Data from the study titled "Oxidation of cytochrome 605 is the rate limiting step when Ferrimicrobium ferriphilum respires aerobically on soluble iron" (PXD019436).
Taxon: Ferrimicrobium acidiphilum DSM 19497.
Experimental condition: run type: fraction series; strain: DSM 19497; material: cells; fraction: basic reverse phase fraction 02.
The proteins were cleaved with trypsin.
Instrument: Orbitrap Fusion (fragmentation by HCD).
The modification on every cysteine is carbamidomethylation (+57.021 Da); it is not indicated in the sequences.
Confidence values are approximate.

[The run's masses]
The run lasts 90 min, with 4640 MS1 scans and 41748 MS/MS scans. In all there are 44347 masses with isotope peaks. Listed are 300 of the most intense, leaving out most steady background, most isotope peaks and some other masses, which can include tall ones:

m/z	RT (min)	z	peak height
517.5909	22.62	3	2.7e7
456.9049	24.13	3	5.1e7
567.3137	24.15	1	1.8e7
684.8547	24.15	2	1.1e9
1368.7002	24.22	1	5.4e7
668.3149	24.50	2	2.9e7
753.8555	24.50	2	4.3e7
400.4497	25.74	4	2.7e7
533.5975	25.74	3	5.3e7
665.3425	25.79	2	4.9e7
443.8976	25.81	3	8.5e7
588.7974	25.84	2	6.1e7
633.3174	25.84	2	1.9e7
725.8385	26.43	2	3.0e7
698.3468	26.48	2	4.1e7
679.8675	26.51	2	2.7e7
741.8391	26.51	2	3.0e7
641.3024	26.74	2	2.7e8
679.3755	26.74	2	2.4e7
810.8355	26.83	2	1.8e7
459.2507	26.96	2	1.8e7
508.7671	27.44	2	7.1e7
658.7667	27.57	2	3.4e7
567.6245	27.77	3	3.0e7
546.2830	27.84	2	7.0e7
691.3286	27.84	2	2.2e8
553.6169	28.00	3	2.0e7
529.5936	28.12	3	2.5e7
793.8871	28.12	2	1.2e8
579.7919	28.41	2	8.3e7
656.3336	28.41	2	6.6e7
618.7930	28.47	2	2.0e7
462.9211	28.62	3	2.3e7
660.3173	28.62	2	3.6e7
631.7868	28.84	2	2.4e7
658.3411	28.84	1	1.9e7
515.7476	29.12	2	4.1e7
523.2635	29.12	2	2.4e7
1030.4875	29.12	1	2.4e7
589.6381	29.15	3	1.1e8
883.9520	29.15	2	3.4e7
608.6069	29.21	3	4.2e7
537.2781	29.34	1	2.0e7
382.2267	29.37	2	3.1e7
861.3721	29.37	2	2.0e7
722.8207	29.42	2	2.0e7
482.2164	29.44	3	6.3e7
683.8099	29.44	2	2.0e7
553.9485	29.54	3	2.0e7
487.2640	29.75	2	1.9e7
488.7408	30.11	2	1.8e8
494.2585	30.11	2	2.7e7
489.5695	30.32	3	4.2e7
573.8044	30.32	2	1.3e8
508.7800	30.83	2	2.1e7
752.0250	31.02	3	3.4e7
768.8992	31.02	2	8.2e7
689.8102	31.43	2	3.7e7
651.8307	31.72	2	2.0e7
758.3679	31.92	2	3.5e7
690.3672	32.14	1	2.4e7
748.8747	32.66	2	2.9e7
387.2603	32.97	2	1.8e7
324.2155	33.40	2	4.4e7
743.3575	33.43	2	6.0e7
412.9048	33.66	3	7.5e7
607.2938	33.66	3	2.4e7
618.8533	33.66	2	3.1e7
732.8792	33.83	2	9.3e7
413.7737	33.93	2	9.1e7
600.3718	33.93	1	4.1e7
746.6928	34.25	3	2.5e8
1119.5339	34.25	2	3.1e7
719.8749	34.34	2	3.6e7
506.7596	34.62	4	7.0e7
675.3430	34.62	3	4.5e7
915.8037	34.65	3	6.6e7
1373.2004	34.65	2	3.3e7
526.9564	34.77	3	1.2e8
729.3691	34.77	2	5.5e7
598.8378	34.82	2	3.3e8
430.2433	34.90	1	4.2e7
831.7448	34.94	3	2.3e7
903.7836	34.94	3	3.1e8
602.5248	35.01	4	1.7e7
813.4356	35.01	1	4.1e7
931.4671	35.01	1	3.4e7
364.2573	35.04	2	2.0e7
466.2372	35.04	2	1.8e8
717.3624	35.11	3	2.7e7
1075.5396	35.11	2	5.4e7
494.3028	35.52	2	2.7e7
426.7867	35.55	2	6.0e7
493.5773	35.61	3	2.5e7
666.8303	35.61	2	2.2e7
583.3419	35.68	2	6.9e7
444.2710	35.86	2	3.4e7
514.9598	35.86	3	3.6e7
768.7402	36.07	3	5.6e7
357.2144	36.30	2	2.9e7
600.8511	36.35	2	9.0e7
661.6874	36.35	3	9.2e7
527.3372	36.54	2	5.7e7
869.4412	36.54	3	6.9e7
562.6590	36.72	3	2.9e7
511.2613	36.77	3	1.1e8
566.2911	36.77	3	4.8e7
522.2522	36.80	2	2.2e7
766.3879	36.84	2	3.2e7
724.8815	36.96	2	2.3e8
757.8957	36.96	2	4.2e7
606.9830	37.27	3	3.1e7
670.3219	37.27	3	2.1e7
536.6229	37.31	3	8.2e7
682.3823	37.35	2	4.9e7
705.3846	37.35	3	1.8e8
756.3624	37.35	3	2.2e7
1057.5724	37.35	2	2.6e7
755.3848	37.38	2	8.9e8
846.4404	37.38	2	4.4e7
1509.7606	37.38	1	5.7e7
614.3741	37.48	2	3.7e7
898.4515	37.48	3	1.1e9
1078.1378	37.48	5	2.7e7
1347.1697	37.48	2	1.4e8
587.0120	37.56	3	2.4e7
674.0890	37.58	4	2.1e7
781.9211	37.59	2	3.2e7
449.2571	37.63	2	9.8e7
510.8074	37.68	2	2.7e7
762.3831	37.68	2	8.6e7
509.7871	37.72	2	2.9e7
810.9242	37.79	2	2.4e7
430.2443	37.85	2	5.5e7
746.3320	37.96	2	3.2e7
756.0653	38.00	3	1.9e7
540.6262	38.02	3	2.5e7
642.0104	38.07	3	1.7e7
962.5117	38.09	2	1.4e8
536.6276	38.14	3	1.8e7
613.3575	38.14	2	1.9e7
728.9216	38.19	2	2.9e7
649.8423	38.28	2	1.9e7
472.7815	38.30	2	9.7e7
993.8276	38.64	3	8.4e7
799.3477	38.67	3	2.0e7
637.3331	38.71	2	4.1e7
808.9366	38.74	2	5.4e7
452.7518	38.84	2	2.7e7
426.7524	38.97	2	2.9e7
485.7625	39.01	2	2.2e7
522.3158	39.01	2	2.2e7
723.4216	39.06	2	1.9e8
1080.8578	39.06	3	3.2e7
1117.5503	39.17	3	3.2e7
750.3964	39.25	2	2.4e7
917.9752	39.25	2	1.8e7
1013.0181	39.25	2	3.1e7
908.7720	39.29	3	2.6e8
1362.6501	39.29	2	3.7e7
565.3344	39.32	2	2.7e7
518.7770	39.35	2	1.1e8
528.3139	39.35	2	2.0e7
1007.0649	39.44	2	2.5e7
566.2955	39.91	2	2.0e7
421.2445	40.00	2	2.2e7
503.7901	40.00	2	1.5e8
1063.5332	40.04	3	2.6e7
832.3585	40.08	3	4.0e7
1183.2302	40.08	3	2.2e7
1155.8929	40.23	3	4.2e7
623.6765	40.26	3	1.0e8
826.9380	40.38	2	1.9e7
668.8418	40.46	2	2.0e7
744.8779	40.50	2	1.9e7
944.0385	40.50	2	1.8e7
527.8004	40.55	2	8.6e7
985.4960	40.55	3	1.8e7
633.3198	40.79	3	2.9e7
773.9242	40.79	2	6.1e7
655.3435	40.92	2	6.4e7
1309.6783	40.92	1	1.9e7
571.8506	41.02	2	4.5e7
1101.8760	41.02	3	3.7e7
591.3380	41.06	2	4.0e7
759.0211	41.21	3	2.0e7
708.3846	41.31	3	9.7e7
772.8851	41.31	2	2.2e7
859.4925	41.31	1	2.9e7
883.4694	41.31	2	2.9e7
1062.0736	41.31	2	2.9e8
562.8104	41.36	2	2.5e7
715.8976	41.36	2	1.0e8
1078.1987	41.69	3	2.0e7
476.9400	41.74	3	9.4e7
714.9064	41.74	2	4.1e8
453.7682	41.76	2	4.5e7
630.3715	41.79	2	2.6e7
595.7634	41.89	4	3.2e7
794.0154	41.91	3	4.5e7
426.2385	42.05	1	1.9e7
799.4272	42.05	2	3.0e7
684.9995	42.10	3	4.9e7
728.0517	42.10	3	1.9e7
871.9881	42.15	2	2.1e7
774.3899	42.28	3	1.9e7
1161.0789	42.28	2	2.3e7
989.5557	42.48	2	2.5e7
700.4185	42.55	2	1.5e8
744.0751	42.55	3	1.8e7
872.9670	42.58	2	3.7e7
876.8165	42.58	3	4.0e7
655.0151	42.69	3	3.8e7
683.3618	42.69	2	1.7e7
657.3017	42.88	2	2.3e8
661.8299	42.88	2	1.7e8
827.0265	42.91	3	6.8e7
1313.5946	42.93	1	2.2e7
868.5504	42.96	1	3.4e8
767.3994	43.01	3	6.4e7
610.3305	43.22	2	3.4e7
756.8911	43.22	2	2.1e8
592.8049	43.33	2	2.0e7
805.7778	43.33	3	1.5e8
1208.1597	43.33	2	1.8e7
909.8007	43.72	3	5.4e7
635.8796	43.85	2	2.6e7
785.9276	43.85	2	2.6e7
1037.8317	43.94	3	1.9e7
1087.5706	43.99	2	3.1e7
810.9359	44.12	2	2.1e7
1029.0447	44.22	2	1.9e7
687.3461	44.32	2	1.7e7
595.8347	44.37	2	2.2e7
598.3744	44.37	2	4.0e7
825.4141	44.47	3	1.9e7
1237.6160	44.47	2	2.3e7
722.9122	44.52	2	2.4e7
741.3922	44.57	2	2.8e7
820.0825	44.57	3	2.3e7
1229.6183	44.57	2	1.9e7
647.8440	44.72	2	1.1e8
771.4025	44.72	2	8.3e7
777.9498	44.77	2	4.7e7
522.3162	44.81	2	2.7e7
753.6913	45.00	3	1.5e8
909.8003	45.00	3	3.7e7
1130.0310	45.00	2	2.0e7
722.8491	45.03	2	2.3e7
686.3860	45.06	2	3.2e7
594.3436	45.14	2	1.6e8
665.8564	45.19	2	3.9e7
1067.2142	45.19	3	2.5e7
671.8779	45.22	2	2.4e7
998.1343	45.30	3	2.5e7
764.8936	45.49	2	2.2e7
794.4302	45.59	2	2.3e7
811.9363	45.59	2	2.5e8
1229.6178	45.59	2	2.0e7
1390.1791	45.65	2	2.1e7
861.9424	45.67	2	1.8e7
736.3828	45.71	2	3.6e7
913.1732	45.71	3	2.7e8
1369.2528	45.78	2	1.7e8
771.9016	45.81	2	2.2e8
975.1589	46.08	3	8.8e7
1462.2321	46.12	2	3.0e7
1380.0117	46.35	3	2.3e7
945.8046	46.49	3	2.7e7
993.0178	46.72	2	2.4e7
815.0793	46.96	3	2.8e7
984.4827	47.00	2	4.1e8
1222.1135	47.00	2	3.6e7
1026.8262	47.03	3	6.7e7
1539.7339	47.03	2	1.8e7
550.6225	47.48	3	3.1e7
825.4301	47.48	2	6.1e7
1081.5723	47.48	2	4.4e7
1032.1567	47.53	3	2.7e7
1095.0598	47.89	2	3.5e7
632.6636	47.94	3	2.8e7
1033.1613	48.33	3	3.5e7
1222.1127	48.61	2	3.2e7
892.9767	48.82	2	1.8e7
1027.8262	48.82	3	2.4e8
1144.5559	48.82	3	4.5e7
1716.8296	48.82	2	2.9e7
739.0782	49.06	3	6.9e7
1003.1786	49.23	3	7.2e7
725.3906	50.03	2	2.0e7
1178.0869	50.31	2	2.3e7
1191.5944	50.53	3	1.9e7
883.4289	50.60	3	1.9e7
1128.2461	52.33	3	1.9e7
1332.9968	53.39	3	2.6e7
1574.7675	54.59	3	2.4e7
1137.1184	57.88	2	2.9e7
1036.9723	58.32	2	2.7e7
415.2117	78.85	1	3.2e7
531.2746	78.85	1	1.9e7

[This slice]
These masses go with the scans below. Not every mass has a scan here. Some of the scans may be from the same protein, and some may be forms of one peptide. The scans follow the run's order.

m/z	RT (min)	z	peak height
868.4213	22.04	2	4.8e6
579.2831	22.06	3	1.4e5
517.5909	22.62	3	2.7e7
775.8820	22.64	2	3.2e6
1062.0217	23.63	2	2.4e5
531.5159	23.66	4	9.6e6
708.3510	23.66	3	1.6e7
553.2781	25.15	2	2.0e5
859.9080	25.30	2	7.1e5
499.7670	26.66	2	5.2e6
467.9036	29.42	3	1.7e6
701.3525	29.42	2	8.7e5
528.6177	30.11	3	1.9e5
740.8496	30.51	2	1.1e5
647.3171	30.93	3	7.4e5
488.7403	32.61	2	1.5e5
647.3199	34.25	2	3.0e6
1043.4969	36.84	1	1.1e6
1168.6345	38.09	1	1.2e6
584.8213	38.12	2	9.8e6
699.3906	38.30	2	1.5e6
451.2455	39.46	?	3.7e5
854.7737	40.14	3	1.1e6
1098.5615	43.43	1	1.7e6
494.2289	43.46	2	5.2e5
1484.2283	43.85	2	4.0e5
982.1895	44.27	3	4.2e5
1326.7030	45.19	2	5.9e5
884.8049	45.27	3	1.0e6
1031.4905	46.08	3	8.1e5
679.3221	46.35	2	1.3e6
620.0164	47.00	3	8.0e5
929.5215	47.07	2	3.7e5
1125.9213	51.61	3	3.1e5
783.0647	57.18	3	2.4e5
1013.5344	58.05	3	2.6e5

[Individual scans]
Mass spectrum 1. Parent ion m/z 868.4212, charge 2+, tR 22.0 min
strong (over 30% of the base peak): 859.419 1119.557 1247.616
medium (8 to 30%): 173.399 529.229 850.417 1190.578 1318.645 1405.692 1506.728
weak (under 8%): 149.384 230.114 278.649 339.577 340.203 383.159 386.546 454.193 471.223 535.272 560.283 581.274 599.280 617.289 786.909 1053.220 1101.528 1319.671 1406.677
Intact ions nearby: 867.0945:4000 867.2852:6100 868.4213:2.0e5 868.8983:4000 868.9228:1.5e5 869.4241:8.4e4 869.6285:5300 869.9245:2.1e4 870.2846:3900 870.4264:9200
Assignments:
y11	1119.56
parent-H2O 2+	859.42
y13	1247.62
b6-NH3	529.23
y12	1190.58
y16	1506.73
y14	1318.65
y8	850.42
y15	1405.69
b7-H2O	599.28
b7	617.29
b5-H2O	471.22
y11 2+	560.28
y11-H2O	1101.53
b2	230.11
y5	535.27
Peptide call: QTTSAGAPATESVTASEK
ID confidence: 90%
From: RNA-binding protein KhpB (khpB, A0A0D8FT43)

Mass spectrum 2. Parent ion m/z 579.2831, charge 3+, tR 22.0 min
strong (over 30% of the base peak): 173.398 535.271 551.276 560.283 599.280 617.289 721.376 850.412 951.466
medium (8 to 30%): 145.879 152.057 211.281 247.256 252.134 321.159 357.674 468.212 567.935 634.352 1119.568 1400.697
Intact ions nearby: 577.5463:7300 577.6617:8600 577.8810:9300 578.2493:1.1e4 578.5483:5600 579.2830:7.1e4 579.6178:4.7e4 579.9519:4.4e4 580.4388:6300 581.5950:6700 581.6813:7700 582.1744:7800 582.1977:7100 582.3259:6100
The same neutral mass as scan 1, in a different charge state and at about the same time. Recurring here: that scan's b7, y5, y8, y11 and y11 2+.
Assignments:
y11-H2O 2+	551.28
y7	721.38
y11 2+	560.28
y9	951.47
y5	535.27
b7-H2O	599.28
y8	850.41
b7	617.29
y11	1119.57
y6	634.35
Peptide call: QTTSAGAPATESVTASEK
ID confidence: 90%
From: RNA-binding protein KhpB (khpB, A0A0D8FT43)

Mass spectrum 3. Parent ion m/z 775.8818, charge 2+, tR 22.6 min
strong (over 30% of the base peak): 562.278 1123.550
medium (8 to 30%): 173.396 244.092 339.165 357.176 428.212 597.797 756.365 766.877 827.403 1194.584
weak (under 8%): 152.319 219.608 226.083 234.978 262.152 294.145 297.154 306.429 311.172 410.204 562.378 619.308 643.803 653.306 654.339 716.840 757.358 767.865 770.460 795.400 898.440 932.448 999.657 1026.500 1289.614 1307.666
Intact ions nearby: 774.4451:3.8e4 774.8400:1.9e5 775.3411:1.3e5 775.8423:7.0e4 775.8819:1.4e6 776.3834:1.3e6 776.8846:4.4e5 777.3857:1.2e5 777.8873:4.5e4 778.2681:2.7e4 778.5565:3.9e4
Assignments:
y10	1123.55
y10 2+	562.28
parent-H2O 2+	766.88
y11 2+	597.80
b3	357.18
y11	1194.58
b2	244.09
b3-H2O	339.17
y6	756.37
b4	428.21
y7	827.40
y8	898.44
y12 2+	654.34
y9	1026.50
y5	619.31
b4-H2O	410.20
b12	1289.61
y12	1307.67
b2-H2O	226.08
y2	262.15
b8	795.40
b9	932.45
internal APQ	297.15
Peptide call: ENIAPQAAHEEVSR
ID confidence: 99%
From: RNA-binding protein KhpB (khpB, A0A0D8FT43)

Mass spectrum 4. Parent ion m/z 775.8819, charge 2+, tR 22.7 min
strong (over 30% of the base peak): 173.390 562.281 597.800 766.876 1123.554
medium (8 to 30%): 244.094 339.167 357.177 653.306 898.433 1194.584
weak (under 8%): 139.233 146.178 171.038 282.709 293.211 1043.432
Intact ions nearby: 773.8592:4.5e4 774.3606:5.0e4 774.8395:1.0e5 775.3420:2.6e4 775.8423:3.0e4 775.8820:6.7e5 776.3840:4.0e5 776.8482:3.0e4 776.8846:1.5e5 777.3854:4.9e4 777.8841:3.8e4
Same precursor as scan 3 and at about the same time. Shared peaks include that scan's b2, b3, y8, y10, y10 2+, y11 and y11 2+.
Assignments:
y10	1123.55
y10 2+	562.28
parent-H2O 2+	766.88
y11 2+	597.80
b3	357.18
y8	898.43
b2	244.09
y11	1194.58
b3-H2O	339.17
Peptide call: ENIAPQAAHEEVSR
ID confidence: 90%
From: RNA-binding protein KhpB (khpB, A0A0D8FT43)

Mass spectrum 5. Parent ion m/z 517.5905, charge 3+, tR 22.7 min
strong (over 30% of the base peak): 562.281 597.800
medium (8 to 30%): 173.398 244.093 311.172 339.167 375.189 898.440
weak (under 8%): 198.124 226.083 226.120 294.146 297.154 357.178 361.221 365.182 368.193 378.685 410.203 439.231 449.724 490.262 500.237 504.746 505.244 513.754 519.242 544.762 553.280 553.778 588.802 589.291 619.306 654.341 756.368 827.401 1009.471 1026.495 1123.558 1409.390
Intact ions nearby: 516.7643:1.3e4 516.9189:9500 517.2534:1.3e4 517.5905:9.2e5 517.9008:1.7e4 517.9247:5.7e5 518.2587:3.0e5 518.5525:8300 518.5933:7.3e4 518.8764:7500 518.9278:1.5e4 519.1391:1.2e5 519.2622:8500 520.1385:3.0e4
The same neutral mass as scan 4, at another charge and at about the same time. The peaks in common include that scan's b2, b3, y8, y10, y10 2+ and y11 2+.
Assignments:
y10 2+	562.28
y11 2+	597.80
y8	898.44
b3-H2O	339.17
b2	244.09
y6	756.37
b2-H2O	226.08
y7	827.40
y9-NH3 2+	505.24
y9 2+	513.75
y9	1026.50
internal PQ	226.12
y12 2+	654.34
y8 2+	449.72
y5	619.31
y9-H2O 2+	504.75
b3	357.18
y11-NH3 2+	589.29
b4-H2O	410.20
internal APQ	297.15
y10	1123.56
y10-H2O 2+ isotope	553.78
internal APQA	368.19
y6 2+	378.69
y4	490.26
y3	361.22
y11-H2O 2+	588.80
y10-H2O 2+	553.28
internal PQ-CO	198.12
y9-NH3	1009.47
Peptide call: ENIAPQAAHEEVSR
ID confidence: 99%
From: RNA-binding protein KhpB (khpB, A0A0D8FT43)

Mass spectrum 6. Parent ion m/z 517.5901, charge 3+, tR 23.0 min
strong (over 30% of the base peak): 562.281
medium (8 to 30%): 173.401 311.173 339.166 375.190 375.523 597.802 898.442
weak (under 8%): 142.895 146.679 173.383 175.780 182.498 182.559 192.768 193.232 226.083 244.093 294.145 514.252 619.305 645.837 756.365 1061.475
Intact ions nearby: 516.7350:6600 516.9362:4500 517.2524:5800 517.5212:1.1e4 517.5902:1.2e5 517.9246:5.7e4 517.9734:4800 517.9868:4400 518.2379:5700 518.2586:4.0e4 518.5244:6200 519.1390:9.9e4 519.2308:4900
Same neutral mass as scan 3, in a different charge state and at about the same time. Shared peaks include that scan's b2, y5, y6, y8, y10 2+ and y11 2+.
Assignments:
y10 2+	562.28
y11 2+	597.80
y8	898.44
b3-H2O	339.17
b2	244.09
y6	756.37
y5	619.31
b2-H2O	226.08
Peptide call: ENIAPQAAHEEVSR
ID confidence: 90%
From: RNA-binding protein KhpB (khpB, A0A0D8FT43)

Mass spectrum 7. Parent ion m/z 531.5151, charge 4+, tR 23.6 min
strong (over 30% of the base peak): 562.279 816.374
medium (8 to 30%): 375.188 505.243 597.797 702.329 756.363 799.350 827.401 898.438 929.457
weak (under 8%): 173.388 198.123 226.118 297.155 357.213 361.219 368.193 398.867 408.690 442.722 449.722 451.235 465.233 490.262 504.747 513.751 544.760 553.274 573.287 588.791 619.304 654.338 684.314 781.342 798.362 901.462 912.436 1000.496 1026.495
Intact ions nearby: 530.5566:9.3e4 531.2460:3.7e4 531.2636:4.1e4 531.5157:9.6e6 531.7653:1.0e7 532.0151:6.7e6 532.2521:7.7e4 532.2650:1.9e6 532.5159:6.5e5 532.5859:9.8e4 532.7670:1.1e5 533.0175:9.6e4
Relative to scan 5, this peptide measures about 572.28 Da heavier. Shared peaks include scan 5's y7, y8, y8 2+, y9, y9 2+, y10 2+, y11 2+ and y12 2+. Moved by the same mass: that scan's b2 to 816.37 (b7 here), b3 to 929.46 (b8 here).
Assignments:
y10 2+	562.28
b7	816.37
y11 2+	597.80
y8	898.44
b8	929.46
y10 3+	375.19
y6	756.36
b6	702.33
b7-NH3	799.35
y7	827.40
y9-NH3 2+	505.24
internal PQ	226.12
y5	619.30
b5	573.29
y9 2+	513.75
y8 2+	449.72
y9-H2O 2+	504.75
internal APQ	297.16
b7 2+	408.69
b3	357.21
y9	1026.50
b8 2+	465.23
internal APQA	368.19
b8-NH3	912.44
b7-H2O	798.36
y11 3+	398.87
b9	1000.50
y4	490.26
y12 2+	654.34
a8	901.46
internal PQ-CO	198.12
y11-H2O 2+	588.79
y3	361.22
y10-H2O 2+	553.27
b6-H2O	684.31
Peptide call: KVESEENIAPQAAHEEVSR
ID confidence: 99%
From: RNA-binding protein KhpB (khpB, A0A0D8FT43)

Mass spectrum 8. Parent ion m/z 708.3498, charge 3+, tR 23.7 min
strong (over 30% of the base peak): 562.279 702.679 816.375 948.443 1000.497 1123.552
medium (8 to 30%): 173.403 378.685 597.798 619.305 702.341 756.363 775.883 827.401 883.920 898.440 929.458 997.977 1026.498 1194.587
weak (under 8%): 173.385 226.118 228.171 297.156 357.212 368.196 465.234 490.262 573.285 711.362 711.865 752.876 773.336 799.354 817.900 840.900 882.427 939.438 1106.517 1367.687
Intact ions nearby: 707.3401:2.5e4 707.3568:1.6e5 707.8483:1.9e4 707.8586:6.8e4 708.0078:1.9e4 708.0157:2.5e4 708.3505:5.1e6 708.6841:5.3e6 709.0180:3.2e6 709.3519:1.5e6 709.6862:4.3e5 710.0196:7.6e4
Same neutral mass as scan 7, in a different charge state and at about the same time. Shared peaks include scan 7's y4, y5, y6, y7, y8, y9, y10 2+ and y11 2+.
Assignments:
y10	1123.55
y10 2+	562.28
b9	1000.50
b7	816.38
parent-NH3 3+	702.68
y17 2+	948.44
b8	929.46
y6	756.36
y11 2+	597.80
y18 2+	997.98
y11	1194.59
y7	827.40
y8	898.44
y16 2+	883.92
y5	619.31
y6 2+	378.69
y14 2+	775.88
y9	1026.50
b3	357.21
y17-H2O 2+	939.44
b13	1367.69
b7-NH3	799.35
internal APQ	297.16
y4	490.26
internal PQ	226.12
b8 2+	465.23
b5	573.29
y13 2+ isotope	711.87
y13 2+	711.36
b2	228.17
y10-NH3	1106.52
b14 2+	752.88
internal APQA	368.20
Peptide call: KVESEENIAPQAAHEEVSR
ID confidence: 99%
From: RNA-binding protein KhpB (khpB, A0A0D8FT43)

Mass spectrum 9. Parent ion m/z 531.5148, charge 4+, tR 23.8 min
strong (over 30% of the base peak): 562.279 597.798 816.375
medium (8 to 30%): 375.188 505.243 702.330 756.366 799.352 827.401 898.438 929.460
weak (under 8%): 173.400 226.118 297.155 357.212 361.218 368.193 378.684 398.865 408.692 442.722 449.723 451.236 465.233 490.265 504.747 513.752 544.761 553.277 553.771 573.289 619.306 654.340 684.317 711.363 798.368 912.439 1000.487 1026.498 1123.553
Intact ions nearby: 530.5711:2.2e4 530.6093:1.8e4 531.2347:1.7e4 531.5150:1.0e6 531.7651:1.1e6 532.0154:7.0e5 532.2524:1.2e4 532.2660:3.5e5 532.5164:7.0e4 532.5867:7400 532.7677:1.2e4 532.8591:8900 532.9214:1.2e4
The same precursor as scan 7 and at about the same time. Shared peaks include scan 7's y8 2+, y9, y9 2+, y10 2+, y10 3+, y11 2+, y11 3+ and y12 2+.
Assignments:
y10 2+	562.28
b7	816.38
y11 2+	597.80
y8	898.44
y10 3+	375.19
b8	929.46
b6	702.33
b7-NH3	799.35
y9-NH3 2+	505.24
y7	827.40
y6	756.37
internal PQ	226.12
y9 2+	513.75
b5	573.29
y5	619.31
b3	357.21
y9	1026.50
internal APQ	297.16
y9-H2O 2+	504.75
b8-NH3	912.44
y8 2+	449.72
internal APQA	368.19
b8 2+	465.23
b7 2+	408.69
y4	490.27
y3	361.22
b7-H2O	798.37
y10	1123.55
b6-H2O	684.32
b9	1000.49
y10-NH3 2+	553.77
y11 3+	398.87
y10-H2O 2+	553.28
y12 2+	654.34
y13 2+	711.36
y6 2+	378.68
Peptide call: KVESEENIAPQAAHEEVSR
ID confidence: 99%
From: RNA-binding protein KhpB (khpB, A0A0D8FT43)

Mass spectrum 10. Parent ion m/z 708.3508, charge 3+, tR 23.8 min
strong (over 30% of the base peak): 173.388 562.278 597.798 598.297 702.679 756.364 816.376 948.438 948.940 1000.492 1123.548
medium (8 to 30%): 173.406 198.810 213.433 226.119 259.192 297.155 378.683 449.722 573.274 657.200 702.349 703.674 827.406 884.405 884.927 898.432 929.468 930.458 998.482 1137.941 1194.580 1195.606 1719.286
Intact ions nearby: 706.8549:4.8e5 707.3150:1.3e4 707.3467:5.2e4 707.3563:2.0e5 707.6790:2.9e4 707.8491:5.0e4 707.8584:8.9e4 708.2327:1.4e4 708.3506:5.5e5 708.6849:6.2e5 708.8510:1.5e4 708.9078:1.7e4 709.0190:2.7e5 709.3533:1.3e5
The same neutral mass as scan 9, at another charge and at about the same time. The peaks in common include that scan's y6, y6 2+, y7, y8, y8 2+, y10, y10 2+ and y11 2+.
Assignments:
y10	1123.55
y10 2+	562.28
y17 2+ isotope	948.94
b9	1000.49
parent-NH3 3+	702.68
y6	756.36
y17 2+	948.44
b7	816.38
y11 2+ isotope	598.30
y11 2+	597.80
y11	1194.58
y7	827.41
y8	898.43
parent-H2O 3+	702.35
b8	929.47
y6 2+	378.68
internal PQ	226.12
y8 2+	449.72
internal APQ	297.16
Peptide call: KVESEENIAPQAAHEEVSR
ID confidence: 90%
From: RNA-binding protein KhpB (khpB, A0A0D8FT43)

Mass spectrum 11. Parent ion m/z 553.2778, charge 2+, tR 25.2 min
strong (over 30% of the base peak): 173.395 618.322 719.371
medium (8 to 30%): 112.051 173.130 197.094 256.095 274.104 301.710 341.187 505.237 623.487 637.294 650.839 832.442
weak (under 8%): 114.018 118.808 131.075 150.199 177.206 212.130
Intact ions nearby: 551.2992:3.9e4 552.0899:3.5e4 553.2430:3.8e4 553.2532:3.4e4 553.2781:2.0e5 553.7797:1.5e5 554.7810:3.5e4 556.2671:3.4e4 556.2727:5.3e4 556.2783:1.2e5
Assignments:
y6	719.37
y5	618.32
y4	505.24
b3	274.10
b3-H2O	256.10
Peptide call: ADSITITDNR
ID confidence: 90%
From: Citrate synthase (aarA, A0A0D8FWD8)

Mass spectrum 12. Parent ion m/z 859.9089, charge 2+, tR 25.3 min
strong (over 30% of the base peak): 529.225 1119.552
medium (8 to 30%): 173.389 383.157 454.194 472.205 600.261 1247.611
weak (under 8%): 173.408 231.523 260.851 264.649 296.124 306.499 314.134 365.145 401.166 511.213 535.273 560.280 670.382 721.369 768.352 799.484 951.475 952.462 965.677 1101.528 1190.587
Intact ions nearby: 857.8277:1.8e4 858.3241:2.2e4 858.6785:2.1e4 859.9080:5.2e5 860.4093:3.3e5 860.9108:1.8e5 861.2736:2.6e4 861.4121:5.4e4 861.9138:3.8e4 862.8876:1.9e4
Compared with scan 2, the neutral mass is about 17.02 Da lighter. Shared peaks include that scan's y5, y7, y11 and y11 2+. Shifted by that mass: that scan's b7 to 600.26.
Assignments:
y11	1119.55
b6	529.23
y13	1247.61
b5-H2O	454.19
b4-H2O	383.16
b7	600.26
b5	472.21
y12	1190.59
y11 2+	560.28
y5	535.27
b6-H2O	511.21
y7	721.37
b4	401.17
b3-H2O	296.12
b3	314.13
b9	768.35
Peptide call: (pyro)-QTTSAGAPATESVTASEK
ID confidence: 90%
From: RNA-binding protein KhpB (khpB, A0A0D8FT43)

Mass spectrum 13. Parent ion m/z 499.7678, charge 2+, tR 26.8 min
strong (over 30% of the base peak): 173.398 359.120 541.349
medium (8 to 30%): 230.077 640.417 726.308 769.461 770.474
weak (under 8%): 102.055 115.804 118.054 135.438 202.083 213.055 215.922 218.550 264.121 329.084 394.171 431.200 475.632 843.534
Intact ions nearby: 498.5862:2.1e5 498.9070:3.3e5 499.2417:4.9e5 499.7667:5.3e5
Assignments:
y5	541.35
b3	359.12
b2	230.08
y7	769.46
y6	640.42
a2	202.08
imm E	102.06
Peptide call: NDEVPAVVR
ID confidence: 90%
From: Magnesium-chelatase 38 kDa subunit (bchI1, A0A0D8FSZ9)

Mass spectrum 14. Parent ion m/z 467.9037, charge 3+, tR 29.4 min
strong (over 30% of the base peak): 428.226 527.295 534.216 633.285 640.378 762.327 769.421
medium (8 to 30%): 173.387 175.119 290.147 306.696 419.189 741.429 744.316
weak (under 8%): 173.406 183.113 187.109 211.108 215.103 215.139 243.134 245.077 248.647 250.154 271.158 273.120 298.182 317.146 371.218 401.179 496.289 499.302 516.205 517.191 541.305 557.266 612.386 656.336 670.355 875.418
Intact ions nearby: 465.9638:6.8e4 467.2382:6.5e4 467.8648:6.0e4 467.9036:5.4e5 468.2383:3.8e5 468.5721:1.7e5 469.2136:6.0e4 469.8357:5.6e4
Assignments:
b5	527.30
y4	534.22
b7	769.42
y5	633.29
y6	762.33
b6	640.38
b4	428.23
y3	419.19
y6-H2O	744.32
y2	290.15
y1	175.12
a7	741.43
a5	499.30
a6	612.39
y3-H2O	401.18
internal LE	243.13
internal VD	215.10
y4-NH3	517.19
y5 2+	317.15
y2-NH3	273.12
y4-H2O	516.21
internal DE	245.08
internal LE-CO	215.14
y7	875.42
internal VD-CO	187.11
Peptide call: GRVDVLEVDEDR
ID confidence: 99%
From: UvrABC system protein A (uvrA, A0A0D8FX64)

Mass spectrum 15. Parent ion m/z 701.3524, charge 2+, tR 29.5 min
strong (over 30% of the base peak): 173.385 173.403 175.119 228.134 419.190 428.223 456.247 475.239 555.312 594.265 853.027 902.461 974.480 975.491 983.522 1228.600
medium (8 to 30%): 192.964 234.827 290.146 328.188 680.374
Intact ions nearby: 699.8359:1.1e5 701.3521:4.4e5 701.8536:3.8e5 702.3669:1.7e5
Same neutral mass as scan 14, at another charge and at about the same time. Recurring here: that scan's b4, y1, y2 and y3.
Assignments:
b4	428.22
y3	419.19
y1	175.12
y8 isotope	975.49
b9	983.52
y8	974.48
internal DVL	328.19
y2	290.15
Peptide call: GRVDVLEVDEDR
ID confidence: 90%
From: UvrABC system protein A (uvrA, A0A0D8FX64)

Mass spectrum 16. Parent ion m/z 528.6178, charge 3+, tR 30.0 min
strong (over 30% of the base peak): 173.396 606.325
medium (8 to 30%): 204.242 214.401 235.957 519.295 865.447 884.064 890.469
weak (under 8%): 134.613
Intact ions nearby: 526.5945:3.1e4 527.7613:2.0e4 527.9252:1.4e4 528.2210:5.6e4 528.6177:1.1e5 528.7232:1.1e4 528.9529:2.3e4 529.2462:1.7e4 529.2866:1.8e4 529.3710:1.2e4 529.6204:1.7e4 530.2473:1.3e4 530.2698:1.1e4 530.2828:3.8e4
Assignments:
y6	606.33
b8	865.45
y5	519.30
Peptide call: VIHDTVAEISGVSTR
ID confidence: 60%
From: RNA-binding protein KhpB (khpB, A0A0D8FT43), if the peptide is right

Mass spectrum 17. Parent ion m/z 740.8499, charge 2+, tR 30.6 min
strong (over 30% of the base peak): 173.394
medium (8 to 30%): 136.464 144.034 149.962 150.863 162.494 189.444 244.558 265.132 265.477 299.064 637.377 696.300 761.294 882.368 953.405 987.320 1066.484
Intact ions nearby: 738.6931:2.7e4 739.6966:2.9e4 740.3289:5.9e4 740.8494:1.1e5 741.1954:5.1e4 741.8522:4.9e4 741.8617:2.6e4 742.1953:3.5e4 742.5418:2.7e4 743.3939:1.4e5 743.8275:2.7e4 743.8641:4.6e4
Assignments:
y6	696.30
y10	1066.48
y9	953.41
y8	882.37
Peptide call: DVTVLAADPDHAQE
ID confidence: 90%
From: NAD-dependent malic enzyme (FEAC_09470, A0A0D8FVD9)

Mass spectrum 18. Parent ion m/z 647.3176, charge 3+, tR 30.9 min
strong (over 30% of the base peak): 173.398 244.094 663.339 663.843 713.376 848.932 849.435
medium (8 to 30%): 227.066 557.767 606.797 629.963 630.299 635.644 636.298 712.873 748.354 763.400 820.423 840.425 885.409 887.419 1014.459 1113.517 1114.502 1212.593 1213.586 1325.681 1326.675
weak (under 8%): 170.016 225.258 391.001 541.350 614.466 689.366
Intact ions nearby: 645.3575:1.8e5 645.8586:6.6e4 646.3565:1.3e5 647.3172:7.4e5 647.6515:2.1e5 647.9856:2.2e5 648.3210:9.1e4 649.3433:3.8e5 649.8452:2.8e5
Assignments:
y15 2+ isotope	849.44
y15 2+	848.93
y11 2+ isotope	663.84
y11 2+	663.34
b2	244.09
y8	1014.46
y9	1113.52
y13 2+	763.40
y15-NH3 2+	840.43
y10 isotope	1213.59
y10	1212.59
y10 2+	606.80
y11 isotope	1326.68
y12 2+	712.87
y7	885.41
y6	748.35
b2-NH3	227.07
y11	1325.68
y14 2+	820.42
Peptide call: DQGNTVIVVEHDEDTIR
ID confidence: 99%
From: UvrABC system protein A (uvrA, A0A0D8FX64)

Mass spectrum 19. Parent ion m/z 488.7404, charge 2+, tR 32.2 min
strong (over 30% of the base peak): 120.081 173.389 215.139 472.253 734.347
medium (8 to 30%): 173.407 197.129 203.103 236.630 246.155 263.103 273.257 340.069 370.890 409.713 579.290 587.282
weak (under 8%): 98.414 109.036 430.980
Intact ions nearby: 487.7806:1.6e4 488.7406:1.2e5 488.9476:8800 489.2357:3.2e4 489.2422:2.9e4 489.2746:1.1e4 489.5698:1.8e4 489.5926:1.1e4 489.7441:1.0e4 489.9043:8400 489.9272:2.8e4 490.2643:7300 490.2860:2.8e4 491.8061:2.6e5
Assignments:
y4	472.25
a2	215.14
y6	734.35
imm F	120.08
y5	587.28
internal FD	263.10
y4 2+	236.63
y2	246.16
Peptide call: EIFDPEAR
ID confidence: 99%
From: Citrate synthase (aarA, A0A0D8FWD8)

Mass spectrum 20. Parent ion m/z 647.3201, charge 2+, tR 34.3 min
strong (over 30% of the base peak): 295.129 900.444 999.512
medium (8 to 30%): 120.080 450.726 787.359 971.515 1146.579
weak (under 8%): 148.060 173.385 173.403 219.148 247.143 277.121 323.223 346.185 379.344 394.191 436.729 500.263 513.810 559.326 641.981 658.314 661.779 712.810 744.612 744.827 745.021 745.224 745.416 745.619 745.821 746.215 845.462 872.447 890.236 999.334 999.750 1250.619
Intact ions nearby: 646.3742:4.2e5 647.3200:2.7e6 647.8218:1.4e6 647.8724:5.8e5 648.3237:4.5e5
Assignments:
b9	999.51
b8	900.44
y2	295.13
b7	787.36
imm F	120.08
a9	971.52
b8 2+	450.73
b10	1146.58
y1	148.06
a8	872.45
b9 2+	500.26
internal VF	247.14
b6	658.31
internal VF-CO	219.15
y2-H2O	277.12
Peptide call: VRESGEELVFE
ID confidence: 99%
From: RNA-binding protein KhpB (khpB, A0A0D8FT43)

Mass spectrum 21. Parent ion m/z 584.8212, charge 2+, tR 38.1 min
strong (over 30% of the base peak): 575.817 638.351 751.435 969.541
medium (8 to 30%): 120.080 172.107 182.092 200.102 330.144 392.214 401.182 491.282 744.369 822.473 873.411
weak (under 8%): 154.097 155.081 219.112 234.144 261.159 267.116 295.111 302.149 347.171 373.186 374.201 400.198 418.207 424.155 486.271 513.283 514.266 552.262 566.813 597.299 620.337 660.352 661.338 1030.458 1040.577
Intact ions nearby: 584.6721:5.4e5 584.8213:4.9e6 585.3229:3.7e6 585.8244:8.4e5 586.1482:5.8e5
Assignments:
parent-H2O 2+	575.82
y6	638.35
y9	969.54
y7	751.44
y8	822.47
b4-NH3	401.18
b3-NH3	330.14
y4	392.21
imm F	120.08
y5	491.28
b2	200.10
b2-H2O	182.09
a2	172.11
y10	1040.58
b5-NH3	514.27
b3	347.17
y2	234.14
b4-H2O	400.20
internal IF	261.16
b5-H2O	513.28
b6-H2O	660.35
internal AF	219.11
b4	418.21
y4-H2O	374.20
y6-H2O	620.34
b6-NH3	661.34
Peptide call: QAFAIFVGTSK
ID confidence: 99%
From: Antiseptic resistance protein (qacA1, A0A0D8FS87)

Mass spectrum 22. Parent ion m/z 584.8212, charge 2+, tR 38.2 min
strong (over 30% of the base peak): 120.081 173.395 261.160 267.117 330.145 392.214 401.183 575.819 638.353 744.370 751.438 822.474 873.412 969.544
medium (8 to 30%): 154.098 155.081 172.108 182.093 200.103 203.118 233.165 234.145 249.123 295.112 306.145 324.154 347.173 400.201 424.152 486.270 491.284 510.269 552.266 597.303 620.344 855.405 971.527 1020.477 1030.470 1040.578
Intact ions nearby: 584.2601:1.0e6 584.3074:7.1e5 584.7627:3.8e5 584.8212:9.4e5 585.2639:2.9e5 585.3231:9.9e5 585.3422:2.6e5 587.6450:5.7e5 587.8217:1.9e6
Same precursor as scan 21 and at about the same time. Recurring here: scan 21's y2, y4, y5, y6, y7, y8, y9 and y10.
Assignments:
parent-H2O 2+	575.82
y6	638.35
y9	969.54
y7	751.44
internal IF	261.16
imm F	120.08
b3-NH3	330.15
y8	822.47
y4	392.21
b4-NH3	401.18
y5	491.28
internal IF-CO	233.17
b2-H2O	182.09
b2	200.10
a2	172.11
b3	347.17
y2	234.15
b4-H2O	400.20
y10	1040.58
y6-H2O	620.34
Peptide call: QAFAIFVGTSK
ID confidence: 99%
From: Antiseptic resistance protein (qacA1, A0A0D8FS87)

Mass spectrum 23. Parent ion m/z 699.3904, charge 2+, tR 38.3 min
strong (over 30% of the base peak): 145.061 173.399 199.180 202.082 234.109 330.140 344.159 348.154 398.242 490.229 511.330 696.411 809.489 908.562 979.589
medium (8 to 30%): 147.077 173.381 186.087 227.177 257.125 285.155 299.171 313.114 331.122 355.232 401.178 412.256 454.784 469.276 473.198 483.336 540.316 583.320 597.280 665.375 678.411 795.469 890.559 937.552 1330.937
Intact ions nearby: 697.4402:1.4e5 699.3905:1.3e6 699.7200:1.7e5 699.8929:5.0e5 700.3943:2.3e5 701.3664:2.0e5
Assignments:
b9	809.49
b8	696.41
b10	908.56
internal SG	145.06
y6	490.23
y3	234.11
y4	348.15
internal NS	202.08
b11	979.59
b5	511.33
a2	199.18
internal AANS	344.16
internal LQGV	398.24
y4-H2O	330.14
b4	412.26
b2	227.18
y6-NH3	473.20
b3	355.23
y5-H2O	401.18
internal QG	186.09
b10-H2O	890.56
y4-NH3	331.12
internal AAN	257.13
internal LQG	299.17
y2	147.08
internal QGV	285.16
Peptide call: LLQGVGGALVAANSGA
ID confidence: 99%
From: Antiseptic resistance protein (qacA1, A0A0D8FS87)

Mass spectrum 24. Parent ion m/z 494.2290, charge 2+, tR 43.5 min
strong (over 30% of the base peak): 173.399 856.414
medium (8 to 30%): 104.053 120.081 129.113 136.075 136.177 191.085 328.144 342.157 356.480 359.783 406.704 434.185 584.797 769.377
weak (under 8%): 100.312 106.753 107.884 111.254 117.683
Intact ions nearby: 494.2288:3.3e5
Assignments:
y7	856.41
y6	769.38
imm M	104.05
a2	191.09
y2	342.16
Peptide call: MSGWLAHW
ID confidence: 80%
From: Citrate synthase (aarA, A0A0D8FWD8), if the peptide is right

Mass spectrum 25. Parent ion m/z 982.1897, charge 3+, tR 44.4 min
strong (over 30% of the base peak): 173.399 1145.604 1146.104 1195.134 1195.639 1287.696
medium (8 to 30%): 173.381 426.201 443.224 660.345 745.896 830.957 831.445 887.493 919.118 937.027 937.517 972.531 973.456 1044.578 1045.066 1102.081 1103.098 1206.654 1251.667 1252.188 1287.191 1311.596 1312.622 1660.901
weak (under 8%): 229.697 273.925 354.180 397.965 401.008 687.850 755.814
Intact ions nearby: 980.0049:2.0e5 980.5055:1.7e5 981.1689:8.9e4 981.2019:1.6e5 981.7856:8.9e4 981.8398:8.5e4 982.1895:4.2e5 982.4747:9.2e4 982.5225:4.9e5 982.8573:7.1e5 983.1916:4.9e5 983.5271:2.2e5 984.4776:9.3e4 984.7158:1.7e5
Assignments:
y24 2+ isotope	1146.10
y25 2+ isotope	1195.64
y24 2+	1145.60
y25 2+	1195.13
y27 2+ isotope	1287.70
y6	660.35
y22 2+	1044.58
y26 2+	1251.67
y19 2+	937.03
y27 2+	1287.19
y17 2+	830.96
y20 2+	972.53
y18 2+	887.49
b5	443.22
y12	1206.65
y17	1660.90
y23 2+	1102.08
y15 2+	745.90
b5-NH3	426.20
b4-H2O	354.18
Peptide call: ANSVAIVSDGSAVLGLGNIGPHAAIPVMEGK
ID confidence: 90%
From: NAD-dependent malic enzyme (FEAC_09470, A0A0D8FVD9)

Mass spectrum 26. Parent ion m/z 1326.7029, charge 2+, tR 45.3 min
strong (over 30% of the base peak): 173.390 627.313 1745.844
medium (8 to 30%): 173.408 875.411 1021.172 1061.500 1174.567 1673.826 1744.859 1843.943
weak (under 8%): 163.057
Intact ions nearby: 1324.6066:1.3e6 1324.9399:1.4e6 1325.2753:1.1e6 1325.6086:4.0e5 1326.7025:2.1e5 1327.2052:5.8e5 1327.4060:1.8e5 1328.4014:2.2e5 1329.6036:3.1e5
Assignments:
y5	627.31
y17	1744.86
y10	1174.57
y16	1673.83
y9	1061.50
y18	1843.94
y7	875.41
Peptide call: LLQGVGGALVAANSGAVIADTFPPEQ(deam)R
ID confidence: 85%
From: Antiseptic resistance protein (qacA1, A0A0D8FS87)

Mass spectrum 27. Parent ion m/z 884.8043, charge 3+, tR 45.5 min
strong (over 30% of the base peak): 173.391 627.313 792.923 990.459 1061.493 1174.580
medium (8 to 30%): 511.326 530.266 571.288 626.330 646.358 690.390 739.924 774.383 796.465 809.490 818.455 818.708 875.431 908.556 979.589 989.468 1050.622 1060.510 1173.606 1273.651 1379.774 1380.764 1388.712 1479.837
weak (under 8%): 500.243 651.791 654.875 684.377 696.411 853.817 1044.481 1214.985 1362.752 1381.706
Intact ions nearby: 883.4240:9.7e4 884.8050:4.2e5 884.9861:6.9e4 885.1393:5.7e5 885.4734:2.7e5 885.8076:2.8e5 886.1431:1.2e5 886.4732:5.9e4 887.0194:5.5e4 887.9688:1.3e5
The same neutral mass as scan 26, in a different charge state and at about the same time. Recurring here: that scan's y5, y7, y9 and y10.
Assignments:
y5	627.31
y9	1061.49
y8	990.46
y10	1174.58
y7	875.43
y6	774.38
y11	1273.65
b10	908.56
b9	809.49
b16	1379.77
b5	511.33
y4	530.27
b16-NH3	1362.75
b8	696.41
Peptide call: LLQGVGGALVAANSGAVIADTFPPEQ(deam)R
ID confidence: 95%
From: Antiseptic resistance protein (qacA1, A0A0D8FS87)

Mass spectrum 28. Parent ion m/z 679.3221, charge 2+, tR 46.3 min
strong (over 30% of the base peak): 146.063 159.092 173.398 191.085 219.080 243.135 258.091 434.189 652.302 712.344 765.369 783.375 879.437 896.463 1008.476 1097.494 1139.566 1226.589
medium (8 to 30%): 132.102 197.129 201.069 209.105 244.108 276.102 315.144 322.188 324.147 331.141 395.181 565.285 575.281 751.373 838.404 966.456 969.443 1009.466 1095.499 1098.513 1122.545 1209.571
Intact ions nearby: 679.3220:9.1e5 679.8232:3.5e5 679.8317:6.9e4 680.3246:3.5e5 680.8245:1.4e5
Assignments:
y10	1226.59
y2-H2O	243.14
y9	1139.57
y7	896.46
a2	191.09
y5	712.34
b9	1097.49
imm W	159.09
y6-H2O	765.37
b2	219.08
b3-H2O	258.09
y7-NH3	879.44
internal SGW	331.14
b8	969.44
y4	575.28
internal LAH	322.19
y1	132.10
b3	276.10
internal WQ	315.14
internal HW	324.15
internal AH	209.11
internal GW	244.11
internal AHW	395.18
y9-NH3	1122.55
y10-NH3	1209.57
b2-H2O	201.07
Peptide call: MSGWLAHWQEL
ID confidence: 99%
From: Citrate synthase (aarA, A0A0D8FWD8)

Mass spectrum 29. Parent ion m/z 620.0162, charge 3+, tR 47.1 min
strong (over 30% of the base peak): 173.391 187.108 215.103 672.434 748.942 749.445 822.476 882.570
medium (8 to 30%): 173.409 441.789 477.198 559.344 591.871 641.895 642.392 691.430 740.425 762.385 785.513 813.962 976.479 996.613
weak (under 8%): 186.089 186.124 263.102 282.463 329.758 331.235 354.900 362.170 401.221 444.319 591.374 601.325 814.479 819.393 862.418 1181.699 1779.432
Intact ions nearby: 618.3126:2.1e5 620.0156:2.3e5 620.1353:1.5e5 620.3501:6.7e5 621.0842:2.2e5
Assignments:
y15 2+	822.48
a2	187.11
y6	672.43
y8	882.57
y14 2+ isotope	749.45
b2	215.10
y14 2+	748.94
y12 2+ isotope	642.39
y12 2+	641.90
y13 2+	691.43
b9	976.48
y9	996.61
b4	477.20
y8 2+	441.79
y7	785.51
y5	559.34
y11 2+ isotope	591.87
y15-NH3 2+	813.96
y14-NH3 2+	740.43
internal FD	263.10
y11 2+	591.37
y4	444.32
y3	331.24
b3	362.17
internal GK	186.12
Peptide call: DVFDVTGKNPLLDIALK
ID confidence: 99%
From: Citrate synthase (aarA, A0A0D8FWD8)

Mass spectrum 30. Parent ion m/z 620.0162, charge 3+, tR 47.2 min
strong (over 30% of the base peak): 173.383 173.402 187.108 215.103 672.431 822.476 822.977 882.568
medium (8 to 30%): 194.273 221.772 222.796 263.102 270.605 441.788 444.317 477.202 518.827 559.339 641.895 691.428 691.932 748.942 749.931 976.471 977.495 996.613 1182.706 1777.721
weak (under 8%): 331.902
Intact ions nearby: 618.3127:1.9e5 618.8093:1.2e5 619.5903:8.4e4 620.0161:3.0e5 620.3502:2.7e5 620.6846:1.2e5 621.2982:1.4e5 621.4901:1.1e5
Same precursor as scan 29 and at about the same time. The peaks in common include scan 29's y6, y8, y8 2+, y9, y12 2+, y13 2+, y14 2+ and y15 2+.
Assignments:
y15 2+ isotope	822.98
y15 2+	822.48
a2	187.11
y6	672.43
y8	882.57
b2	215.10
y13 2+ isotope	691.93
y14 2+	748.94
y12 2+	641.90
y9	996.61
y13 2+	691.43
b9	976.47
y4	444.32
b4	477.20
y8 2+	441.79
internal FD	263.10
y5	559.34
Peptide call: DVFDVTGKNPLLDIALK
ID confidence: 99%
From: Citrate synthase (aarA, A0A0D8FWD8)

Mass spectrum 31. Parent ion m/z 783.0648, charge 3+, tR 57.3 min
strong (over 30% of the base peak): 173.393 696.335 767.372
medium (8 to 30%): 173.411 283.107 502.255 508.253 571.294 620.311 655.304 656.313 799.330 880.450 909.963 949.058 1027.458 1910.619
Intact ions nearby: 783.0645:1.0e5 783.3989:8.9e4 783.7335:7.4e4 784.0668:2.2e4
Assignments:
y7	767.37
y6	696.34
y8	880.45
b9	1027.46
b6-H2O	655.30
y4	508.25
Peptide call: EVSQQTPQEIVDLIASTFADR
ID confidence: 90%
From: UvrABC system protein A (uvrA, A0A0D8FX64)

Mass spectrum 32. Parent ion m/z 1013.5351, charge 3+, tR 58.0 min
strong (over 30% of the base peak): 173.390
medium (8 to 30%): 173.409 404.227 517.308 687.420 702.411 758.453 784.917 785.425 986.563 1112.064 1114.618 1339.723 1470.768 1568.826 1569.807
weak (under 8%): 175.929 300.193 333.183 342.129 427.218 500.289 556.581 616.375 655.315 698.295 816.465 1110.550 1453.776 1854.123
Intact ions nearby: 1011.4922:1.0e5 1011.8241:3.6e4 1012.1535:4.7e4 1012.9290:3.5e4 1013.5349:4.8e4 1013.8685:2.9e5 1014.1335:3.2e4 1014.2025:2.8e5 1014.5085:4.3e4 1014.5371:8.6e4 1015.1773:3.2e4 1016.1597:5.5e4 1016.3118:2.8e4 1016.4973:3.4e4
Assignments:
y8	758.45
y15	1568.83
y11	1114.62
y10	986.56
y4	404.23
y7	687.42
b14	1470.77
y21 2+	1112.06
y5	517.31
b13	1339.72
y15 2+ isotope	785.43
y15 2+	784.92
b7	702.41
y6	616.38
b8	816.47
internal PTPEVM	655.32
b5-H2O	500.29
y3	333.18
y14-H2O	1453.78
internal PDEIQD	698.30
internal PDE	342.13
b3	300.19
internal TPEV	427.22
Peptide call: SIVFALANPTPEVMPDEIQDIAAVIATGR
ID confidence: 90%
From: NAD-dependent malic enzyme (FEAC_09470, A0A0D8FVD9)

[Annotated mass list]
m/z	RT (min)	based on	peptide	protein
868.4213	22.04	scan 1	QTTSAGAPATESVTASEK	khpB
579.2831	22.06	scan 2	QTTSAGAPATESVTASEK	khpB
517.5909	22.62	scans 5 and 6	ENIAPQAAHEEVSR	khpB
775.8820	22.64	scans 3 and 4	ENIAPQAAHEEVSR	khpB
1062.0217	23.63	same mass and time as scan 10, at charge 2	KVESEENIAPQAAHEEVSR	khpB
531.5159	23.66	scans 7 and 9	KVESEENIAPQAAHEEVSR	khpB
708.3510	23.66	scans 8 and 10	KVESEENIAPQAAHEEVSR	khpB
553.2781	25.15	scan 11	ADSITITDNR	aarA
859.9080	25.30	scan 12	(pyro)-QTTSAGAPATESVTASEK	khpB
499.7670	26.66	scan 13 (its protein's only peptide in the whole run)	NDEVPAVVR	bchI1 (rests on one peptide)
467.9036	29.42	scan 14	GRVDVLEVDEDR	uvrA
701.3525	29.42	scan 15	GRVDVLEVDEDR	uvrA
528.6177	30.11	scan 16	VIHDTVAEISGVSTR (uncertain)	khpB, if the peptide is right
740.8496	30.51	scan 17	DVTVLAADPDHAQE	NAD-dependent malic enzyme (A0A0D8FVD9)
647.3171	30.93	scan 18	DQGNTVIVVEHDEDTIR	uvrA
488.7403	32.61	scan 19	EIFDPEAR	aarA
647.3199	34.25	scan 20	VRESGEELVFE	khpB
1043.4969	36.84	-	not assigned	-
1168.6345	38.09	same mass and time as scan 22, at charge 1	QAFAIFVGTSK	qacA1
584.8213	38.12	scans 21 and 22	QAFAIFVGTSK	qacA1
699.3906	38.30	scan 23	LLQGVGGALVAANSGA	qacA1
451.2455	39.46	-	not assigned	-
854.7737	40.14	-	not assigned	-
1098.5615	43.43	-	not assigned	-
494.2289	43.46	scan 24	MSGWLAHW (uncertain)	aarA, if the peptide is right
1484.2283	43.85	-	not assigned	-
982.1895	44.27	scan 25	ANSVAIVSDGSAVLGLGNIGPHAAIPVMEGK	NAD-dependent malic enzyme (A0A0D8FVD9)
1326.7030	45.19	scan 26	LLQGVGGALVAANSGAVIADTFPPEQ(deam)R	qacA1
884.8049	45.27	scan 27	LLQGVGGALVAANSGAVIADTFPPEQ(deam)R	qacA1
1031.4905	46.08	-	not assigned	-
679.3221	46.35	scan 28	MSGWLAHWQEL	aarA
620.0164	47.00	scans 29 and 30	DVFDVTGKNPLLDIALK	aarA
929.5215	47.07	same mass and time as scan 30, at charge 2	DVFDVTGKNPLLDIALK	aarA
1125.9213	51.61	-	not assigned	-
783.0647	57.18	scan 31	EVSQQTPQEIVDLIASTFADR	uvrA
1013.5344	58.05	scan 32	SIVFALANPTPEVMPDEIQDIAAVIATGR	NAD-dependent malic enzyme (A0A0D8FVD9)

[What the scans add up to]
- Scans 1, 2, 3, 4, 5, 6, 7, 8, 9, 10, 12 and 20: 4 peptides of RNA-binding protein KhpB (khpB, A0A0D8FT43). These scans cover residues 73-90, 109-127 and 229-239 of its 295 residues. Scan 16 may belong here too.
- Scans 11, 19, 28, 29 and 30: 4 peptides of Citrate synthase (aarA, A0A0D8FWD8). These scans cover residues 2-11, 149-156, 321-337 and 384-394 of its 422 residues. Scan 24 may belong here too.
- Scans 14, 15, 18 and 31: 3 peptides of UvrABC system protein A (uvrA, A0A0D8FX64). These scans cover residues 127-147, 233-244 and 541-557 of its 946 residues.
- Scans 17, 25 and 32: 3 peptides of NAD-dependent malic enzyme (FEAC_09470, A0A0D8FVD9). These scans cover residues 53-66, 138-168 and 355-383 of its 468 residues.
- Scans 21, 22, 23, 26 and 27: 3 peptides of Antiseptic resistance protein (qacA1, A0A0D8FS87). These scans cover residues 110-136 and 425-435 of its 493 residues.